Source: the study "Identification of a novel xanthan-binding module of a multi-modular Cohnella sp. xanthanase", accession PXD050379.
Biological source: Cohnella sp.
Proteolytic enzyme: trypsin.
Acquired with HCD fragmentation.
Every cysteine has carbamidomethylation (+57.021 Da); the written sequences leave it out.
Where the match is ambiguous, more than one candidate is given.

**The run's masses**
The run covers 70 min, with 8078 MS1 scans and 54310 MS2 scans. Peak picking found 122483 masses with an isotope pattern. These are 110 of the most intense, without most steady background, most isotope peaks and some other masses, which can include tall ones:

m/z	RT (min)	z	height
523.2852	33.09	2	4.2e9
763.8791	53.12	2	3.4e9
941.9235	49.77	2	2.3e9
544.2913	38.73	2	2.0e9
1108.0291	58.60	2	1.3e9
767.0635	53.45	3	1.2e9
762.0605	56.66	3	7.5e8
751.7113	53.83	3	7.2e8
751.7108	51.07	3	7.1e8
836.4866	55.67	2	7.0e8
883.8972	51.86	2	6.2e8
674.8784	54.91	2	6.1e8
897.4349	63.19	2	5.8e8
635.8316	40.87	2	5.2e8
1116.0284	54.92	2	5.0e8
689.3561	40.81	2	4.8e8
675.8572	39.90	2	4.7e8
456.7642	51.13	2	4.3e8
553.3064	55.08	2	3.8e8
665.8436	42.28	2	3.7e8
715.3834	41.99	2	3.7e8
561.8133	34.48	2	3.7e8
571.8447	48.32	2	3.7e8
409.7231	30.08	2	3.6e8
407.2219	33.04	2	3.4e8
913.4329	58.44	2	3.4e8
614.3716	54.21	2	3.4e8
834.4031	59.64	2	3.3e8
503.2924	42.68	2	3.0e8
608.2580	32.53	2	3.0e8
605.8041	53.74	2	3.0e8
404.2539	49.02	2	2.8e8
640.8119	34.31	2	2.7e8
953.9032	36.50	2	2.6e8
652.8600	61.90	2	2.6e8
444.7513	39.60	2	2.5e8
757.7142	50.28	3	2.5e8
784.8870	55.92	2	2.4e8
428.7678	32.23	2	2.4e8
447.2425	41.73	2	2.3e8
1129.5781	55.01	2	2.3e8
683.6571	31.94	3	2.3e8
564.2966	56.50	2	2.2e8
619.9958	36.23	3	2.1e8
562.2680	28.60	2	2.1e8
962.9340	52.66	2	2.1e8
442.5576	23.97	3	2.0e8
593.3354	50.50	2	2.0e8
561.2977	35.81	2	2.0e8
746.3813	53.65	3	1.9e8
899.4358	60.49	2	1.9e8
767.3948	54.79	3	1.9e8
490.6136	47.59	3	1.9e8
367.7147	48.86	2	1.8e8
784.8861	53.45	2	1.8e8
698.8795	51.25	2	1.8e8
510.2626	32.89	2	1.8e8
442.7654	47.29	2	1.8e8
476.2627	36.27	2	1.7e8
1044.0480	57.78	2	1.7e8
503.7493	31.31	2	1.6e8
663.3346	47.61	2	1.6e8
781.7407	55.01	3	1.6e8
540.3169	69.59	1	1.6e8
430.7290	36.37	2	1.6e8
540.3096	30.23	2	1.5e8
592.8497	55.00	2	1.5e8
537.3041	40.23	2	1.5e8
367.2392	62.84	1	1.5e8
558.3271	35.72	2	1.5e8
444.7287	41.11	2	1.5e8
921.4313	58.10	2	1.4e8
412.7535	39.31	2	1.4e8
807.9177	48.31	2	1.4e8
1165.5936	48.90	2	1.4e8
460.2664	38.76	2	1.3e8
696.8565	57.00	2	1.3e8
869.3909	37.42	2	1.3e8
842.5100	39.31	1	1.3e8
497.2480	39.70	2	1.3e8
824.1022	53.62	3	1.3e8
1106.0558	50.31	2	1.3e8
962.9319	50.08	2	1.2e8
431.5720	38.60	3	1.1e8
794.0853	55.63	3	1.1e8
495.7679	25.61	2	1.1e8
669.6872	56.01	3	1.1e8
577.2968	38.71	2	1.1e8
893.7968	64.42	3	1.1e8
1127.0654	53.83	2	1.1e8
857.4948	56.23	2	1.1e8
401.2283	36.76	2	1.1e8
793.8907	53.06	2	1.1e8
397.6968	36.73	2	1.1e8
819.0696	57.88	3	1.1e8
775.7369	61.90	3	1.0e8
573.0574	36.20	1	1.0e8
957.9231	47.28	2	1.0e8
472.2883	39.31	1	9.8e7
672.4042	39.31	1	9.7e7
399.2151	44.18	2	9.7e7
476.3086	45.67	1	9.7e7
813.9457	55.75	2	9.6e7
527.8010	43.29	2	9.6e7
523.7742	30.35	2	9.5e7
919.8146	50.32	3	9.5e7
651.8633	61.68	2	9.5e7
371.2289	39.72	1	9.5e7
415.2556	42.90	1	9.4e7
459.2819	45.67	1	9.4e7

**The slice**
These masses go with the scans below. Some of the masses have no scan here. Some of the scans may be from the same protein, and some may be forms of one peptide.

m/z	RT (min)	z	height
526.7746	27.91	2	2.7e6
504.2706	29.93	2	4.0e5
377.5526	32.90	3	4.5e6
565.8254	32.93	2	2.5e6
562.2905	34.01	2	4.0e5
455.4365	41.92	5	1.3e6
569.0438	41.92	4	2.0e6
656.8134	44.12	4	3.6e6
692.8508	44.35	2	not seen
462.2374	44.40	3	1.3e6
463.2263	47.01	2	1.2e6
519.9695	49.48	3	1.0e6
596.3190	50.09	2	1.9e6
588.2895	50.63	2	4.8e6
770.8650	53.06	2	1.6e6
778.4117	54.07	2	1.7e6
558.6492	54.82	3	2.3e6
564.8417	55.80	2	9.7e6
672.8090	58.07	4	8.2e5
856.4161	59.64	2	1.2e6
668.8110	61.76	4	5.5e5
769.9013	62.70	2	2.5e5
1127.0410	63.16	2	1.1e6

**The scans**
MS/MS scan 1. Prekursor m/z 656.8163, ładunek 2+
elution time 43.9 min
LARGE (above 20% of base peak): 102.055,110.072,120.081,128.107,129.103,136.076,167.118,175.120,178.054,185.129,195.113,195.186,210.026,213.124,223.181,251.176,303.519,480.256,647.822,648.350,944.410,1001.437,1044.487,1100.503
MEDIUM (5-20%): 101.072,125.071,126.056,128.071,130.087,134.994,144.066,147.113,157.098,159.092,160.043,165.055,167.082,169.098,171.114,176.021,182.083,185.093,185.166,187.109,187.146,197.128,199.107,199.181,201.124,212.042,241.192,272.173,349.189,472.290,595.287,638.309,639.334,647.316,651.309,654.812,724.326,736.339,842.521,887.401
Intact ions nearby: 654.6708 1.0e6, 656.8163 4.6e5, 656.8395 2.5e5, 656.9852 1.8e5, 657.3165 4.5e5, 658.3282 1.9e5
Peptide call: none found

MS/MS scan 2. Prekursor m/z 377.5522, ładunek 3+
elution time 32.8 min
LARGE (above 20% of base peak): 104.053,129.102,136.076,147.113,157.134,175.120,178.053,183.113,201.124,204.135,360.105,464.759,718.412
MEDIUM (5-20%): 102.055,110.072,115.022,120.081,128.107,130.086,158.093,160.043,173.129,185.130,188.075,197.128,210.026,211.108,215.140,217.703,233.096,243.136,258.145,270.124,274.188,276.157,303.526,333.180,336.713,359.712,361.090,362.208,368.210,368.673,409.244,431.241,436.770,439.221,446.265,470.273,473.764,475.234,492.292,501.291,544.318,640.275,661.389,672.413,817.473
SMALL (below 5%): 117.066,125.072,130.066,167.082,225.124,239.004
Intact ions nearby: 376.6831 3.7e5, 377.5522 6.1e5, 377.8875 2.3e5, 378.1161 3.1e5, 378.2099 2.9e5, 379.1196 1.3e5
Peptide call: AIEVGSKLEGK [very strong]
Protein: S1 domain-containing RNA-binding protein (KB449_30880, A0ABT6TUB6, Cohnella hashimotonis)
Fragment assignments: imm. E 102.055, y1-H2O 129.102, y1-NH3 130.086, y1 147.113, a2 157.134, b2 185.130, y2 204.135, y3 333.180, y7++ 359.712, y8++ 409.244, y4 446.265, y9-H2O++ 464.759, y9++ 473.764, y6 661.389, y7 718.412, y8 817.473

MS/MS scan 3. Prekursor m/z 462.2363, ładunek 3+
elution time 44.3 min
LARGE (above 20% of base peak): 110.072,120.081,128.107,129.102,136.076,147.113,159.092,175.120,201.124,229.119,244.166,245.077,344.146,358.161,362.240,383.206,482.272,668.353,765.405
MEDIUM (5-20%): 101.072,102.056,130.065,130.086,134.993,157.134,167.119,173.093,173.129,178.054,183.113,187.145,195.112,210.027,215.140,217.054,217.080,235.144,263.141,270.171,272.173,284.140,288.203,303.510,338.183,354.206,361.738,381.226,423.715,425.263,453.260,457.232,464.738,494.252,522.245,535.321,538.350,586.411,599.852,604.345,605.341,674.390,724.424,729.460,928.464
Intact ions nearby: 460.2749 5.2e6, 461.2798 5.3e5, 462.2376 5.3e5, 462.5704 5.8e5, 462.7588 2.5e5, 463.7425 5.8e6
Peptide call: LDEVYPWTHPK [very strong]
Protein: Secondary thiamine-phosphate synthase enzyme YjbQ (KB449_19750, A0ABT6TK67, Cohnella hashimotonis)
Fragment assignments: imm. E 102.056, imm. H 110.072, y1-H2O 129.102, y1-NH3 130.086, imm. Y 136.076, y1 147.113, imm. W 159.092, a2 201.124, b2 229.119, int(VY-CO) 235.144, y2 244.166, int(DE) 245.077, int(VY) 263.141, int(PW) 284.140, int(DEV) 344.146, b3 358.161, y3 381.226, y6++ 383.206, b4 457.232, y7++ 464.738, y4 482.272, int(PWTH) 522.245, y5 668.353, y6 765.405, y7 928.464

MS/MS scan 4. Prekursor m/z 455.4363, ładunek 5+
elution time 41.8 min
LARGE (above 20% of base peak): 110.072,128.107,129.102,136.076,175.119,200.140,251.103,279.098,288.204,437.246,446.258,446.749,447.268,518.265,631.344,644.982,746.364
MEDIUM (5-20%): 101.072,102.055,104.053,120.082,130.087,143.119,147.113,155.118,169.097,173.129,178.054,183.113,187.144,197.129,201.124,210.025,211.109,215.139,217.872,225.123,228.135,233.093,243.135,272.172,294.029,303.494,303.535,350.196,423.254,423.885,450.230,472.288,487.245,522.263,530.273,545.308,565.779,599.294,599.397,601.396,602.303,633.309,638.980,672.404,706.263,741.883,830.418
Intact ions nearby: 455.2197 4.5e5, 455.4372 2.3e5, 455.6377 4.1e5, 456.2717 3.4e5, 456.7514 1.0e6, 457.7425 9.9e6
Peptide call: LNIEANHATLAGHTFEHELR [strong]
Protein: Xylose isomerase (xylA, A0ABT6TN86, Cohnella hashimotonis)
Fragment assignments: imm. E 102.055, imm. H 110.072, imm. F 120.082, y1 175.119, a2 200.140, b2-NH3 211.109, b2 228.135, y2 288.204, y17+++ 644.982, y6 830.418

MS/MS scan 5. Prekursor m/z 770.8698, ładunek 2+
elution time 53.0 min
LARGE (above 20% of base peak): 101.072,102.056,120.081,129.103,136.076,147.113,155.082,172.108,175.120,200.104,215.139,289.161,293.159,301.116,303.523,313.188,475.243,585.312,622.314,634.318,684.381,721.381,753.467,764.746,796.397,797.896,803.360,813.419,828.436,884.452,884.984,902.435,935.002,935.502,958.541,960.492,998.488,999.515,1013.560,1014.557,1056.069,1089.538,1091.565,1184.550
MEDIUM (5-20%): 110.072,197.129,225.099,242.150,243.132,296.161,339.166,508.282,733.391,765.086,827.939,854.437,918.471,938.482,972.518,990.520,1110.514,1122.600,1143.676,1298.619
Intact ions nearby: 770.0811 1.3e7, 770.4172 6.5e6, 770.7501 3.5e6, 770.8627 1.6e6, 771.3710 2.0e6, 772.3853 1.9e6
Peptide call: ELNGENYVFWGGR [very strong]
Protein: Xylose isomerase (xylA, A0ABT6TN86, Cohnella hashimotonis)
Fragment assignments: a1 102.056, imm. F 120.081, imm. Y 136.076, y1 175.120, a2 215.139, b2 243.132, y3 289.161, int(NGE) 301.116, b3-H2O 339.166, y4 475.243, y5 622.314, y6 721.381, y7 884.452, y8 998.488, y9-NH3 1110.514, y10 1184.550

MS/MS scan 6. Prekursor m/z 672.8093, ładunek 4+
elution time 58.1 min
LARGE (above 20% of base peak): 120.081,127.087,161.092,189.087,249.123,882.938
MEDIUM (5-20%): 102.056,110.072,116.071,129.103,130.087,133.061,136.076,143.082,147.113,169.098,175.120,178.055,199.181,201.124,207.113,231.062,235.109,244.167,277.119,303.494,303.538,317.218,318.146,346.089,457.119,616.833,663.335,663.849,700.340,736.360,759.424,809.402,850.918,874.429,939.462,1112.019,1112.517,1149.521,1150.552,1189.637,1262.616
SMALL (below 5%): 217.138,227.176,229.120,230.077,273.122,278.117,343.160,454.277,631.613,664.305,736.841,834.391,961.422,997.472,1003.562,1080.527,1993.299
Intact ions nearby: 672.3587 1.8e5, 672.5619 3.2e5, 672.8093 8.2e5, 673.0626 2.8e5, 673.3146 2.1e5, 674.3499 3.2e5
Peptide call: TSFEDDDLFFAHIAGM[Oxidation]DSFAHGLK picked at isotope +1 [very strong]
Protein: Xylose isomerase (xylA, A0ABT6TN86, Cohnella hashimotonis)
Fragment assignments: imm. E 102.056, imm. H 110.072, imm. F 120.081, y1-H2O 129.103, y1-NH3 130.087, y1 147.113, a2 161.092, b2 189.087, int(DL-CO) 201.124, int(SF-CO) 207.113, int(DL) 229.120, int(DD) 231.062, int(SF) 235.109, int(FE-CO) 249.123, int(FE) 277.119, y3 317.218, b3-H2O 318.146, int(DDD) 346.089, y4 454.277, y13++ 700.340, y7 759.424, y15++ 809.402, y8 874.429, y16++ 882.938, y17++ 939.462, y20++ 1112.019, y20++ isotope 1112.517, y11 1149.521, y12 1262.616

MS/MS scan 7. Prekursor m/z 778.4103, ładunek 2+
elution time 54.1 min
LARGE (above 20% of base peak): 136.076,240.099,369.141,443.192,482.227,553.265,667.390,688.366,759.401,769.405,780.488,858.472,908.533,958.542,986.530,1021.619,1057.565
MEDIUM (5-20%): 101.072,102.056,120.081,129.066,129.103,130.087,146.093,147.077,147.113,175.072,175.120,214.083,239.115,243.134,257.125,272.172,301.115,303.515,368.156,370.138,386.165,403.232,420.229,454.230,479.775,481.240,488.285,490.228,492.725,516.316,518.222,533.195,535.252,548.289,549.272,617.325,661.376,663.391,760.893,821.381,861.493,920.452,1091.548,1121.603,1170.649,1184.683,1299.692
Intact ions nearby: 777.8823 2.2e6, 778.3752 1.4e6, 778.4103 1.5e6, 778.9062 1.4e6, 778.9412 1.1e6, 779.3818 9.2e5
Peptide call: QQELAQVAAEALER [very strong]
Protein: LysM peptidoglycan-binding domain-containing protein (KB449_07735, A0ABT6TG90, Cohnella hashimotonis)
Fragment assignments: a1 101.072, imm. E 102.056, y1 175.120, b2-H2O 239.115, b2-NH3 240.099, int(EL) 243.134, b2 257.125, b3-H2O 368.156, b3-NH3 369.141, b3 386.165, b4-H2O 481.240, b4-NH3 482.227, y4 488.285, b5-NH3 553.265, y5 617.325, y6 688.366, y7 759.401, parent-H2O++ 769.405, y8 858.472, y9 986.530, y10 1057.565, y11 1170.649, y12 1299.692

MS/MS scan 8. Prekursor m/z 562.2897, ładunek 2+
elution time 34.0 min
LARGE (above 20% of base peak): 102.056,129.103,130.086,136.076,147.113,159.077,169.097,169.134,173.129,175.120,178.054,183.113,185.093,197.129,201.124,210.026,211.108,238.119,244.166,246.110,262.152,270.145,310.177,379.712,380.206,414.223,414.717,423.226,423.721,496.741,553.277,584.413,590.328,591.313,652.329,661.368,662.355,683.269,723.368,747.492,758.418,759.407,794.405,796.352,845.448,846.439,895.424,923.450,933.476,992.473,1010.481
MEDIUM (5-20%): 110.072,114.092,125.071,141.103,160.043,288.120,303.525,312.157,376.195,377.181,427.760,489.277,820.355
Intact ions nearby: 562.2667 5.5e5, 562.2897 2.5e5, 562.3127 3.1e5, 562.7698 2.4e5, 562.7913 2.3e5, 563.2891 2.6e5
Peptide call: ISEAAGADYVK [very strong]
Protein: Deoxyribose-phosphate aldolase (deoC, A0ABT6TII9, Cohnella hashimotonis)
Fragment assignments: imm. E 102.056, y1-H2O 129.103, y1-NH3 130.086, imm. Y 136.076, y1 147.113, a2 173.129, b2-H2O 183.113, b2 201.124, int(SEA) 288.120, b3-H2O 312.157, y10-H2O++ 496.741, parent-H2O++ 553.277, y6 652.329, y7 723.368, y8 794.405, y9 923.450, y10-H2O 992.473, y10 1010.481

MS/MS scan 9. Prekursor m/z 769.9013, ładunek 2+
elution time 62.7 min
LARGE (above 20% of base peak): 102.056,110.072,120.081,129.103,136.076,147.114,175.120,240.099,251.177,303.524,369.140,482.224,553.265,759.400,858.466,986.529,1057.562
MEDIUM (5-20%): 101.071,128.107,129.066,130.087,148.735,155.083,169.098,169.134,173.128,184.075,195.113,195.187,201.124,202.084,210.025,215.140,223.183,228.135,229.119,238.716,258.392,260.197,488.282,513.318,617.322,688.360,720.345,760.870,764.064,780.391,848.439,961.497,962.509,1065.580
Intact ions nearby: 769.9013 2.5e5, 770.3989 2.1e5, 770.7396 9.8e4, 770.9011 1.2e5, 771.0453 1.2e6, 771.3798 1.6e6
Compared with scan 7, this peptide measures about 17.02 Da lighter. Recurring here: scan 7's y1, y4, y5, y6, y7, y8, y9 and y10. Shifted by that mass: that scan's b2 to 240.099, b3 to 369.140.
Peptide call: [Gln->pyro-Glu]-QQELAQVAAEALER [very strong]
Protein: LysM peptidoglycan-binding domain-containing protein (KB449_07735, A0ABT6TG90, Cohnella hashimotonis)
Fragment assignments: imm. Q 101.071, imm. E 102.056, y1 175.120, int(QV) 228.135, b2 240.099, b3 369.140, b4 482.224, y4 488.282, b5 553.265, y5 617.322, y6 688.360, y7 759.400, b7 780.391, y8 858.466, y9 986.529, y10 1057.562

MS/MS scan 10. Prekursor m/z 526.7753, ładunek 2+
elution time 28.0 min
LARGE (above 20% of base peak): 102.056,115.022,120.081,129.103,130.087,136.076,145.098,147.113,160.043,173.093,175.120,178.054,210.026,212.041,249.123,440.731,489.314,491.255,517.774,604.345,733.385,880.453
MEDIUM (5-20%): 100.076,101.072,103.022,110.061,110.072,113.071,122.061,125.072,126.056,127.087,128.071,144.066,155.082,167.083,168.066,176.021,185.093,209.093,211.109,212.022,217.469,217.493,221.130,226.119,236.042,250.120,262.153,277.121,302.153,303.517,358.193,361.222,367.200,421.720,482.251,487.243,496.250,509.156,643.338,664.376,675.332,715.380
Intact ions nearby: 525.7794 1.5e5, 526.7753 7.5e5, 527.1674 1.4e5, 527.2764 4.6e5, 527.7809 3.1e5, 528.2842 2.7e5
Peptide call: ATFEDKVSR [very strong]
Protein: S1 domain-containing RNA-binding protein (KB449_30880, A0ABT6TUB6, Cohnella hashimotonis)
Fragment assignments: imm. E 102.056, imm. F 120.081, a2 145.098, b2-H2O 155.082, b2 173.093, y1 175.120, int(TF-CO) 221.130, int(TF) 249.123, y2 262.153, int(FE) 277.121, b3-H2O 302.153, y6-H2O++ 358.193, y3 361.222, y6++ 367.200, y7++ 440.731, y8-H2O++ 482.251, y4 489.314, y8++ 491.255, parent-H2O++ 517.774, y5 604.345, y6-H2O 715.380, y6 733.385, y7 880.453

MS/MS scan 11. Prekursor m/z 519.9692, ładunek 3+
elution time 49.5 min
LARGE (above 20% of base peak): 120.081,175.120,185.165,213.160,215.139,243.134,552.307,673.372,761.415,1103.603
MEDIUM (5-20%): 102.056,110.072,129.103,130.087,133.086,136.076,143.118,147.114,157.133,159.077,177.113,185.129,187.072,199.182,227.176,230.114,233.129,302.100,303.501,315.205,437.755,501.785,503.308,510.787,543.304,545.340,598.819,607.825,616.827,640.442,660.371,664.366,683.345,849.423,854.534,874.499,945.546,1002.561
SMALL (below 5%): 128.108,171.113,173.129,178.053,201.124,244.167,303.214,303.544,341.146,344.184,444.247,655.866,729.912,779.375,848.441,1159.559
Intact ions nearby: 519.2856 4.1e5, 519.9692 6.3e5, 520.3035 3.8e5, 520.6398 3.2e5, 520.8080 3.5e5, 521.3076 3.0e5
Peptide call: VILETGALTDELKR [very strong]
Protein: Deoxyribose-phosphate aldolase (deoC, A0ABT6TII9, Cohnella hashimotonis)
Fragment assignments: imm. E 102.056, int(AL-CO) 157.133, int(TG) 159.077, y1 175.120, int(AL) 185.129, a2 185.165, int(IL-CO) 199.182, b2 213.160, int(LT) 215.139, int(IL) 227.176, int(TGA) 230.114, int(LE) 243.134, y2 303.214, int(LET) 344.184, y7++ 437.755, y9++ 501.785, y10-H2O++ 543.304, y4 545.340, y10++ 552.307, y11-H2O++ 607.825, y11++ 616.827, y5 660.371, y12-H2O++ 664.366, y12++ 673.372, y13++ 729.912, y6 761.415, y7 874.499, y8 945.546, y9 1002.561, y10 1103.603
Probably co-isolated: DADVLLVAPK/2 at m/z 520.81, with y1 147.114, b2 187.072, y2 244.167, b3 302.100, y3 315.205, y6 640.442, y8 854.534

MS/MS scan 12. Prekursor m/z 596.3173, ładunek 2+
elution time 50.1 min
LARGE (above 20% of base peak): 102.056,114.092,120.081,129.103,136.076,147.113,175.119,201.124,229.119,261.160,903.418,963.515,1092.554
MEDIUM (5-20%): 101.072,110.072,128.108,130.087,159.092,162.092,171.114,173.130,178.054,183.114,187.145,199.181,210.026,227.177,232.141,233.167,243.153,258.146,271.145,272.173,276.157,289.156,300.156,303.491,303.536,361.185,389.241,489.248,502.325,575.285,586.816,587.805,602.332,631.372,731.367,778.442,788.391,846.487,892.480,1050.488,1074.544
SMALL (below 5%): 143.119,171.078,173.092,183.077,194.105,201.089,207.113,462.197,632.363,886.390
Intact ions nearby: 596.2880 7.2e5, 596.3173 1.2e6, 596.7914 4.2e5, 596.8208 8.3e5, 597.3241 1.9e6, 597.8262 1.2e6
Peptide call: VEANFELLEK [very strong]
Protein: Xylose isomerase (xylA, A0ABT6TN86, Cohnella hashimotonis)
Fragment assignments: imm. E 102.056, imm. F 120.081, y1-H2O 129.103, y1-NH3 130.087, y1 147.113, int(EA-CO) 173.092, int(EA-H2O) 183.077, int(LL-CO) 199.181, int(EA) 201.089, a2 201.124, int(LL) 227.177, b2 229.119, y2-H2O 258.146, y2 276.157, b3 300.156, y3 389.241, int(EANF) 462.197, y4 502.325, parent-NH3++ 587.805, y5 631.372, y6 778.442, y7 892.480, y8 963.515, y9-H2O 1074.544, y9 1092.554

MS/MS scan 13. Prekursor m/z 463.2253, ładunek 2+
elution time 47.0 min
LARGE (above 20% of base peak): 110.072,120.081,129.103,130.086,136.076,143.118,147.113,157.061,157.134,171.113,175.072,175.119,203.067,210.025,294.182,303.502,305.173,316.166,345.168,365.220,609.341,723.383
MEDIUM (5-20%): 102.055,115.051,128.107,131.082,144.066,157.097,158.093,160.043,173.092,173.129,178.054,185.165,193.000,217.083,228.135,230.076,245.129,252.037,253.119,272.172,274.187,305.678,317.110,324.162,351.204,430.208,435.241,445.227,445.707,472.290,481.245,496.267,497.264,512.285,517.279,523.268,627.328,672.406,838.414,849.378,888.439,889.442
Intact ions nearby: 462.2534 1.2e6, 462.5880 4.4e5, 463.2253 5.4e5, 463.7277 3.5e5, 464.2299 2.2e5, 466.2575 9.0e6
Peptide call: SDNPFAFK [very strong]
Protein: Xylose isomerase (xylA, A0ABT6TN86, Cohnella hashimotonis)
Fragment assignments: imm. F 120.081, y1-H2O 129.103, y1-NH3 130.086, y1 147.113, a2 175.072, b2 203.067, y2 294.182, y5++ 305.173, int(PFA) 316.166, b3 317.110, y3 365.220, int(NPFA) 430.208, y4 512.285, y5 609.341, y6 723.383, y7 838.414

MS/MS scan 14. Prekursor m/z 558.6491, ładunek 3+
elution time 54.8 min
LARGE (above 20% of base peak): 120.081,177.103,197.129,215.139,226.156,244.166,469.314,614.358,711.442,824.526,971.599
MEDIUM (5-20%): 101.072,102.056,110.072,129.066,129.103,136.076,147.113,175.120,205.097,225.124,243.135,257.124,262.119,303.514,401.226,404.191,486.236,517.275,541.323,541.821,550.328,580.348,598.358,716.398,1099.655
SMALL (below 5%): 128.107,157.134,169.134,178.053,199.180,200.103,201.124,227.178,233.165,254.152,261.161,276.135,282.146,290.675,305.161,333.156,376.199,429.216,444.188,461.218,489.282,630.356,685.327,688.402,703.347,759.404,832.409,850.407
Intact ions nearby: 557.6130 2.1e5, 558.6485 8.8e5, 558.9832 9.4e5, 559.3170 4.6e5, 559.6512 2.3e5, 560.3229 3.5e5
Peptide call: EIGFGAQFLIEPKPK [very strong]
Protein: Xylose isomerase (xylA, A0ABT6TN86, Cohnella hashimotonis)
Fragment assignments: imm. Q 101.072, a1 102.056, imm. F 120.081, int(GA) 129.066, y1-H2O 129.103, y1 147.113, int(GF-CO) 177.103, int(LI-CO) 199.180, int(AQ) 200.103, int(GF) 205.097, a2 215.139, b2-H2O 225.124, y2-H2O 226.156, int(LI) 227.178, int(FL-CO) 233.165, b2 243.135, y2 244.166, int(GAQ) 257.124, int(FL) 261.161, int(GFG) 262.119, int(QF) 276.135, b3-H2O 282.146, y5-H2O++ 290.675, int(GFGA) 333.156, int(FGAQ) 404.191, b4-H2O 429.216, y4 469.314, b5-H2O 486.236, y9-H2O++ 541.323, y9-NH3++ 541.821, y9++ 550.328, y5-H2O 580.348, y5 598.358, y11++ 614.358, b7-H2O 685.327, b7 703.347, y6 711.442, y13++ 716.398, y7 824.526, b8-H2O 832.409, b8 850.407, y8 971.599, y9 1099.655

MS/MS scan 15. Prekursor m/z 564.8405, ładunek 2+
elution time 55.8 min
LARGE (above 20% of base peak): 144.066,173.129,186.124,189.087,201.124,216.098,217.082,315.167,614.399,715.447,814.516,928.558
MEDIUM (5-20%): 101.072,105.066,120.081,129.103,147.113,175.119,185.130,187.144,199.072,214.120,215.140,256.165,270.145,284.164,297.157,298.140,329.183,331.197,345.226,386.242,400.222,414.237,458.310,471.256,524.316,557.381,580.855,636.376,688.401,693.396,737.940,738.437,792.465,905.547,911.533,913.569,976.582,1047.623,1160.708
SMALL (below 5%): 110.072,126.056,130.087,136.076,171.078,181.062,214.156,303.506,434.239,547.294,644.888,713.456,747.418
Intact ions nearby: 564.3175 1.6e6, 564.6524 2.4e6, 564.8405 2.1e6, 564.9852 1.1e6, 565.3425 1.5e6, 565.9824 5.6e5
Peptide call: SLNVTGVLGLR [very strong]
Protein: LysM peptidoglycan-binding domain-containing protein (KB449_07735, A0ABT6TG90, Cohnella hashimotonis)
Fragment assignments: a2 173.129, y1 175.119, int(NV-CO) 186.124, b2 201.124, int(NV) 214.120, b3-H2O 297.157, b3-NH3 298.140, b3 315.167, y3 345.226, a4 386.242, b4 414.237, y4 458.310, y5 557.381, y6 614.399, y7 715.447, y8 814.516, y9-NH3 911.533, y9 928.558

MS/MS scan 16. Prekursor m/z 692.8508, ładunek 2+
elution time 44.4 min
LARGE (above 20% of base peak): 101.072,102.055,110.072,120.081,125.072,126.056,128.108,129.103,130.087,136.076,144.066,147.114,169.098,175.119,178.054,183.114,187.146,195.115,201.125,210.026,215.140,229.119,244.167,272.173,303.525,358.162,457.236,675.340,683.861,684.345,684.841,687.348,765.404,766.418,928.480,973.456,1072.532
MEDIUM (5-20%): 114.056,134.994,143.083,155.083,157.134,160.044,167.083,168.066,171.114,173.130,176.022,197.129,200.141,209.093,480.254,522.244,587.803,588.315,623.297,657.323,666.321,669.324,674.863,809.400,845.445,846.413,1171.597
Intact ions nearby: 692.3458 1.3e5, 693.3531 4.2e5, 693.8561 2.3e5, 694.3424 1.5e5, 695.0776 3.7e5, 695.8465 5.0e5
The same neutral mass as scan 3, at another charge and at about the same time. The peaks in common include that scan's b2, b3, b4, y1, y2, y6 and y7.
Peptide call: LDEVYPWTHPK [very strong]
Protein: Secondary thiamine-phosphate synthase enzyme YjbQ (KB449_19750, A0ABT6TK67, Cohnella hashimotonis)
Fragment assignments: imm. E 102.055, imm. H 110.072, y1-H2O 129.103, y1-NH3 130.087, imm. Y 136.076, y1 147.114, a2 201.125, b2 229.119, y2 244.167, b3 358.162, b4 457.236, parent-H2O++ 683.861, parent-NH3++ 684.345, parent-NH3++ isotope 684.841, y6 765.404, y7 928.480

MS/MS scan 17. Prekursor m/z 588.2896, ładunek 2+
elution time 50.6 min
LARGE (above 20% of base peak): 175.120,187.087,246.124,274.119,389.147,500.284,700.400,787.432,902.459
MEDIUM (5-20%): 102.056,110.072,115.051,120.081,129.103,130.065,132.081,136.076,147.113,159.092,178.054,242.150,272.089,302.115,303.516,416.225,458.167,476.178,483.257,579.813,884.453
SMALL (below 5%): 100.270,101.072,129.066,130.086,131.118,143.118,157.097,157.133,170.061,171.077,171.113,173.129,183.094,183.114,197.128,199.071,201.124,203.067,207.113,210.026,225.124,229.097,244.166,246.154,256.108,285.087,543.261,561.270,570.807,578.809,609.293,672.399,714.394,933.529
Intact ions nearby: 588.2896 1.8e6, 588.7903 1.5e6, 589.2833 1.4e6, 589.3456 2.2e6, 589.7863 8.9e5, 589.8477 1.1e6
Peptide call: SWDSLSPLDR [very strong]
Protein: Xylose isomerase (xylA, A0ABT6TN86, Cohnella hashimotonis)
Fragment assignments: imm. W 159.092, int(SL-CO) 173.129, y1 175.120, int(SL-H2O) 183.114, int(SL) 201.124, int(DS) 203.067, a2 246.124, b2-H2O 256.108, b2 274.119, int(WD) 302.115, b3 389.147, b4-H2O 458.167, b4 476.178, y4-NH3 483.257, y4 500.284, y6 700.400, y7 787.432, y8-H2O 884.453, y8 902.459

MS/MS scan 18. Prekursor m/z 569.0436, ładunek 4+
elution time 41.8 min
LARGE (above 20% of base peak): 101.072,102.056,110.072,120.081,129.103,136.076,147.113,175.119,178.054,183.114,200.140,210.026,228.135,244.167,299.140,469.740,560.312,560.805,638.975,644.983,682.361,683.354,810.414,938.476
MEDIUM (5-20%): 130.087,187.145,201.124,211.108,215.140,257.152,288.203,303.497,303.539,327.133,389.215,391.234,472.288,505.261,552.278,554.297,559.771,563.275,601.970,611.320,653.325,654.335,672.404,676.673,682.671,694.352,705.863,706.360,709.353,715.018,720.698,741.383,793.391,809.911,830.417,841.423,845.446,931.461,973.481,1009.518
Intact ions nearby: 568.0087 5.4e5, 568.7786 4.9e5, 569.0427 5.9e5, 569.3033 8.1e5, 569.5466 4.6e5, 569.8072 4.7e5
Same neutral mass as scan 4, at another charge and at about the same time. Shared peaks include that scan's b2, y1, y2, y6 and y17+++.
Peptide call: LNIEANHATLAGHTFEHELR [very strong]
Protein: Xylose isomerase (xylA, A0ABT6TN86, Cohnella hashimotonis)
Fragment assignments: imm. E 102.056, imm. H 110.072, imm. F 120.081, y1 175.119, a2 200.140, b2-NH3 211.108, b2 228.135, y2 288.203, y9++ 563.275, y16+++ 601.970, y17+++ 644.983, y18+++ 682.671, y5 683.354, y12++ 705.863, y12++ isotope 706.360, y19+++ 720.698, y13++ 741.383, y14++ 809.911, y6 830.417, y7 931.461

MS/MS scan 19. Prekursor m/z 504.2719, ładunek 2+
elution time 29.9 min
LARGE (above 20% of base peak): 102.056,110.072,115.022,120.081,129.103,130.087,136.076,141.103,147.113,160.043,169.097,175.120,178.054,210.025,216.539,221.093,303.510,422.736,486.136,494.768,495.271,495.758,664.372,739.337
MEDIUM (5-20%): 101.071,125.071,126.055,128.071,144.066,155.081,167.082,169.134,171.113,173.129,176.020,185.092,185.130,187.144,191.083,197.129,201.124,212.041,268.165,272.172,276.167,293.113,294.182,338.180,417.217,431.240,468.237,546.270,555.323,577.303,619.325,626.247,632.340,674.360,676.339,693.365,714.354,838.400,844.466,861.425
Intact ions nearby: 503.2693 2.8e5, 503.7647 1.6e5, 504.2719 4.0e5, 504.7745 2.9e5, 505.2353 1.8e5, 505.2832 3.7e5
Peptide call: YGLKDHFK [very strong]
Protein: Xylose isomerase (xylA, A0ABT6TN86, Cohnella hashimotonis)
Fragment assignments: imm. H 110.072, imm. F 120.081, y1-H2O 129.103, y1-NH3 130.087, imm. Y 136.076, y1 147.113, b2 221.093, y2 294.182, y7++ 422.736, y3 431.240, parent-H2O++ 495.271, parent-NH3++ 495.758, y4 546.270, b5 577.303, y5 674.360, b6 714.354, y7 844.466, b7 861.425

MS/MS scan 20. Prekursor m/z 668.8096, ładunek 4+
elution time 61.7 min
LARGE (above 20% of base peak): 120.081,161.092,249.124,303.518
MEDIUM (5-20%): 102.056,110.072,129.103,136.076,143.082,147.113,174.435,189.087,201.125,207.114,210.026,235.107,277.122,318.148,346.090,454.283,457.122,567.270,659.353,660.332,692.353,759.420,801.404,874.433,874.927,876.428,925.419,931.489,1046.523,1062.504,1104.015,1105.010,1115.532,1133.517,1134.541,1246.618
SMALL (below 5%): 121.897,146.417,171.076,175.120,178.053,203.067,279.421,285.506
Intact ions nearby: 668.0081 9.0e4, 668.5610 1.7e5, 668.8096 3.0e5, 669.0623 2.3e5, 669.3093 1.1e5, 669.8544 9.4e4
Peptide call: TSFEDDDLFFAHIAGMDSFAHGLK picked at isotope +1 [very strong]
Protein: Xylose isomerase (xylA, A0ABT6TN86, Cohnella hashimotonis)
Fragment assignments: imm. E 102.056, imm. H 110.072, imm. F 120.081, y1-H2O 129.103, y1 147.113, a2 161.092, b2-H2O 171.076, b2 189.087, int(DS) 203.067, int(SF-CO) 207.114, int(SF) 235.107, b3-H2O 318.148, int(DDD) 346.090, y4 454.283, y11++ 567.270, y13++ 692.353, y7 759.420, y15++ 801.404, y8 874.433, y16++ 874.927, y17++ 931.489, y10 1062.504, y20++ 1104.015, y11-H2O 1115.532, y12 1246.618

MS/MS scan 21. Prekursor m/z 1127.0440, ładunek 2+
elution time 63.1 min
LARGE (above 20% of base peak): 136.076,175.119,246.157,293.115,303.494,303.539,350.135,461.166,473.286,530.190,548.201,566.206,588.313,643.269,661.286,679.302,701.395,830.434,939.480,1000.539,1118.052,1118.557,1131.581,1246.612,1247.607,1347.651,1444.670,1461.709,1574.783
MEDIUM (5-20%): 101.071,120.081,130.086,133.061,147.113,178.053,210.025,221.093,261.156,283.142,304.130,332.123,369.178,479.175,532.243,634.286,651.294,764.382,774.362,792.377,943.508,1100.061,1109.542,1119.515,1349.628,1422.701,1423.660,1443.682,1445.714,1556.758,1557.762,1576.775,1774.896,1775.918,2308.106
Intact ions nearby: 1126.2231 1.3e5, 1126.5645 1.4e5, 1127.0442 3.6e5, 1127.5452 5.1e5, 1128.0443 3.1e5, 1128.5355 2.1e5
Peptide call: EGYESLLNTDMGLELDNLAR [very strong]
Protein: Xylose isomerase (xylA, A0ABT6TN86, Cohnella hashimotonis)
Fragment assignments: imm. Y 136.076, y1 175.119, int(GY) 221.093, y2 246.157, int(YE) 293.115, b3-H2O 332.123, b3 350.135, b4-H2O 461.166, y4 473.286, b4 479.175, b5-H2O 548.201, b5 566.206, y5 588.313, a6 651.294, b6-H2O 661.286, b6 679.302, y6 701.395, a7 764.382, b7-H2O 774.362, b7 792.377, y7 830.434, y8 943.508, y9 1000.539, parent-H2O++ 1118.052, parent-H2O++ isotope 1118.557, y10 1131.581, y11 1246.612, y11 isotope 1247.607, y12 1347.651, b13 1423.660, y13-H2O 1443.682, y13-NH3 1444.670, y13 1461.709, y14-H2O 1556.758, y14-NH3 1557.762, y14 1574.783, y16 1774.896

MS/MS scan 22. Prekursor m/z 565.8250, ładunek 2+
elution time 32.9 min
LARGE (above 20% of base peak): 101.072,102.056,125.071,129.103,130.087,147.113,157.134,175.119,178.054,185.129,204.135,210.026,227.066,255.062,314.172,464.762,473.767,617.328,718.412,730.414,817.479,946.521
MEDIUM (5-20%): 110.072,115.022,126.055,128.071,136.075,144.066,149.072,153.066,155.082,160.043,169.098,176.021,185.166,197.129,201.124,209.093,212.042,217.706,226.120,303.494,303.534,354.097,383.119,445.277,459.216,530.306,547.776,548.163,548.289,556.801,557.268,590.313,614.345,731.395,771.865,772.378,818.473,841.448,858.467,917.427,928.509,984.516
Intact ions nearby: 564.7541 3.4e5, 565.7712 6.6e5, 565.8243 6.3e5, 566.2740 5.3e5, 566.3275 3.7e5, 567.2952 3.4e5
The same neutral mass as scan 2, in a different charge state and at about the same time. The peaks in common include that scan's b2, y1, y2, y7, y8 and y9++.
Peptide call: AIEVGSKLEGK [very strong]
Protein: S1 domain-containing RNA-binding protein (KB449_30880, A0ABT6TUB6, Cohnella hashimotonis)
Fragment assignments: imm. E 102.056, y1-H2O 129.103, y1-NH3 130.087, y1 147.113, a2 157.134, b2 185.129, y2 204.135, b3 314.172, y9-H2O++ 464.762, y9++ 473.767, y10++ 530.306, y7 718.412, y8 817.479, y9-H2O 928.509, y9 946.521

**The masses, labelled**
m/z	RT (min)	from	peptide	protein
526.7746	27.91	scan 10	ATFEDKVSR	S1 domain-containing RNA-binding protein (A0ABT6TUB6)
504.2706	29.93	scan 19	YGLKDHFK	xylA
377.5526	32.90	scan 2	AIEVGSKLEGK	S1 domain-containing RNA-binding protein (A0ABT6TUB6)
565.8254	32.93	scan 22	AIEVGSKLEGK	S1 domain-containing RNA-binding protein (A0ABT6TUB6)
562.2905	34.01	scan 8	ISEAAGADYVK	deoC
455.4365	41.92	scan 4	LNIEANHATLAGHTFEHELR	xylA
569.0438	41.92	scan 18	LNIEANHATLAGHTFEHELR	xylA
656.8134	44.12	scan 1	unlabelled	-
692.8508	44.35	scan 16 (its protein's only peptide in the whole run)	LDEVYPWTHPK	Secondary thiamine-phosphate synthase enzyme YjbQ (A0ABT6TK67) (rests on one peptide)
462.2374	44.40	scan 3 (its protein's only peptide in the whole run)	LDEVYPWTHPK	Secondary thiamine-phosphate synthase enzyme YjbQ (A0ABT6TK67) (rests on one peptide)
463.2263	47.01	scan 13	SDNPFAFK	xylA
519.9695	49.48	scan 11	VILETGALTDELKR	deoC
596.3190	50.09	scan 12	VEANFELLEK	xylA
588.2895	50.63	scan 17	SWDSLSPLDR	xylA
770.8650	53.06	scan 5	ELNGENYVFWGGR	xylA
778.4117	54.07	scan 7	QQELAQVAAEALER	LysM peptidoglycan-binding domain-containing protein (A0ABT6TG90)
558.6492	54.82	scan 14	EIGFGAQFLIEPKPK	xylA
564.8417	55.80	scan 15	SLNVTGVLGLR	LysM peptidoglycan-binding domain-containing protein (A0ABT6TG90)
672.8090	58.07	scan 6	TSFEDDDLFFAHIAGM[Oxidation]DSFAHGLK picked at isotope +1	xylA
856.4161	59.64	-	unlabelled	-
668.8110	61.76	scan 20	TSFEDDDLFFAHIAGMDSFAHGLK picked at isotope +1	xylA
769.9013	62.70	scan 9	[Gln->pyro-Glu]-QQELAQVAAEALER	LysM peptidoglycan-binding domain-containing protein (A0ABT6TG90)
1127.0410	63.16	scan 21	EGYESLLNTDMGLELDNLAR	xylA

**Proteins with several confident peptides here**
- Scans 2, 10 and 22: 2 peptides of S1 domain-containing RNA-binding protein (KB449_30880, A0ABT6TUB6, Cohnella hashimotonis). These scans cover residues 2-12 and 116-124 of its 152 residues.
- Scans 4, 5, 6, 12, 13, 14, 17, 18, 19, 20 and 21: 9 peptides of Xylose isomerase (xylA, A0ABT6TN86, Cohnella hashimotonis). These scans cover residues 17-24, 67-76, 81-90, 177-209, 220-234, 255-282 and 344-367 of its 439 residues.
- Scans 7, 9 and 15: 2 peptides of LysM peptidoglycan-binding domain-containing protein (KB449_07735, A0ABT6TG90, Cohnella hashimotonis). These scans cover residues 138-148 and 284-297 of its 558 residues.
- Scans 8 and 11: 2 peptides of Deoxyribose-phosphate aldolase (deoC, A0ABT6TII9, Cohnella hashimotonis). These scans cover residues 129-142 and 147-157 of its 227 residues.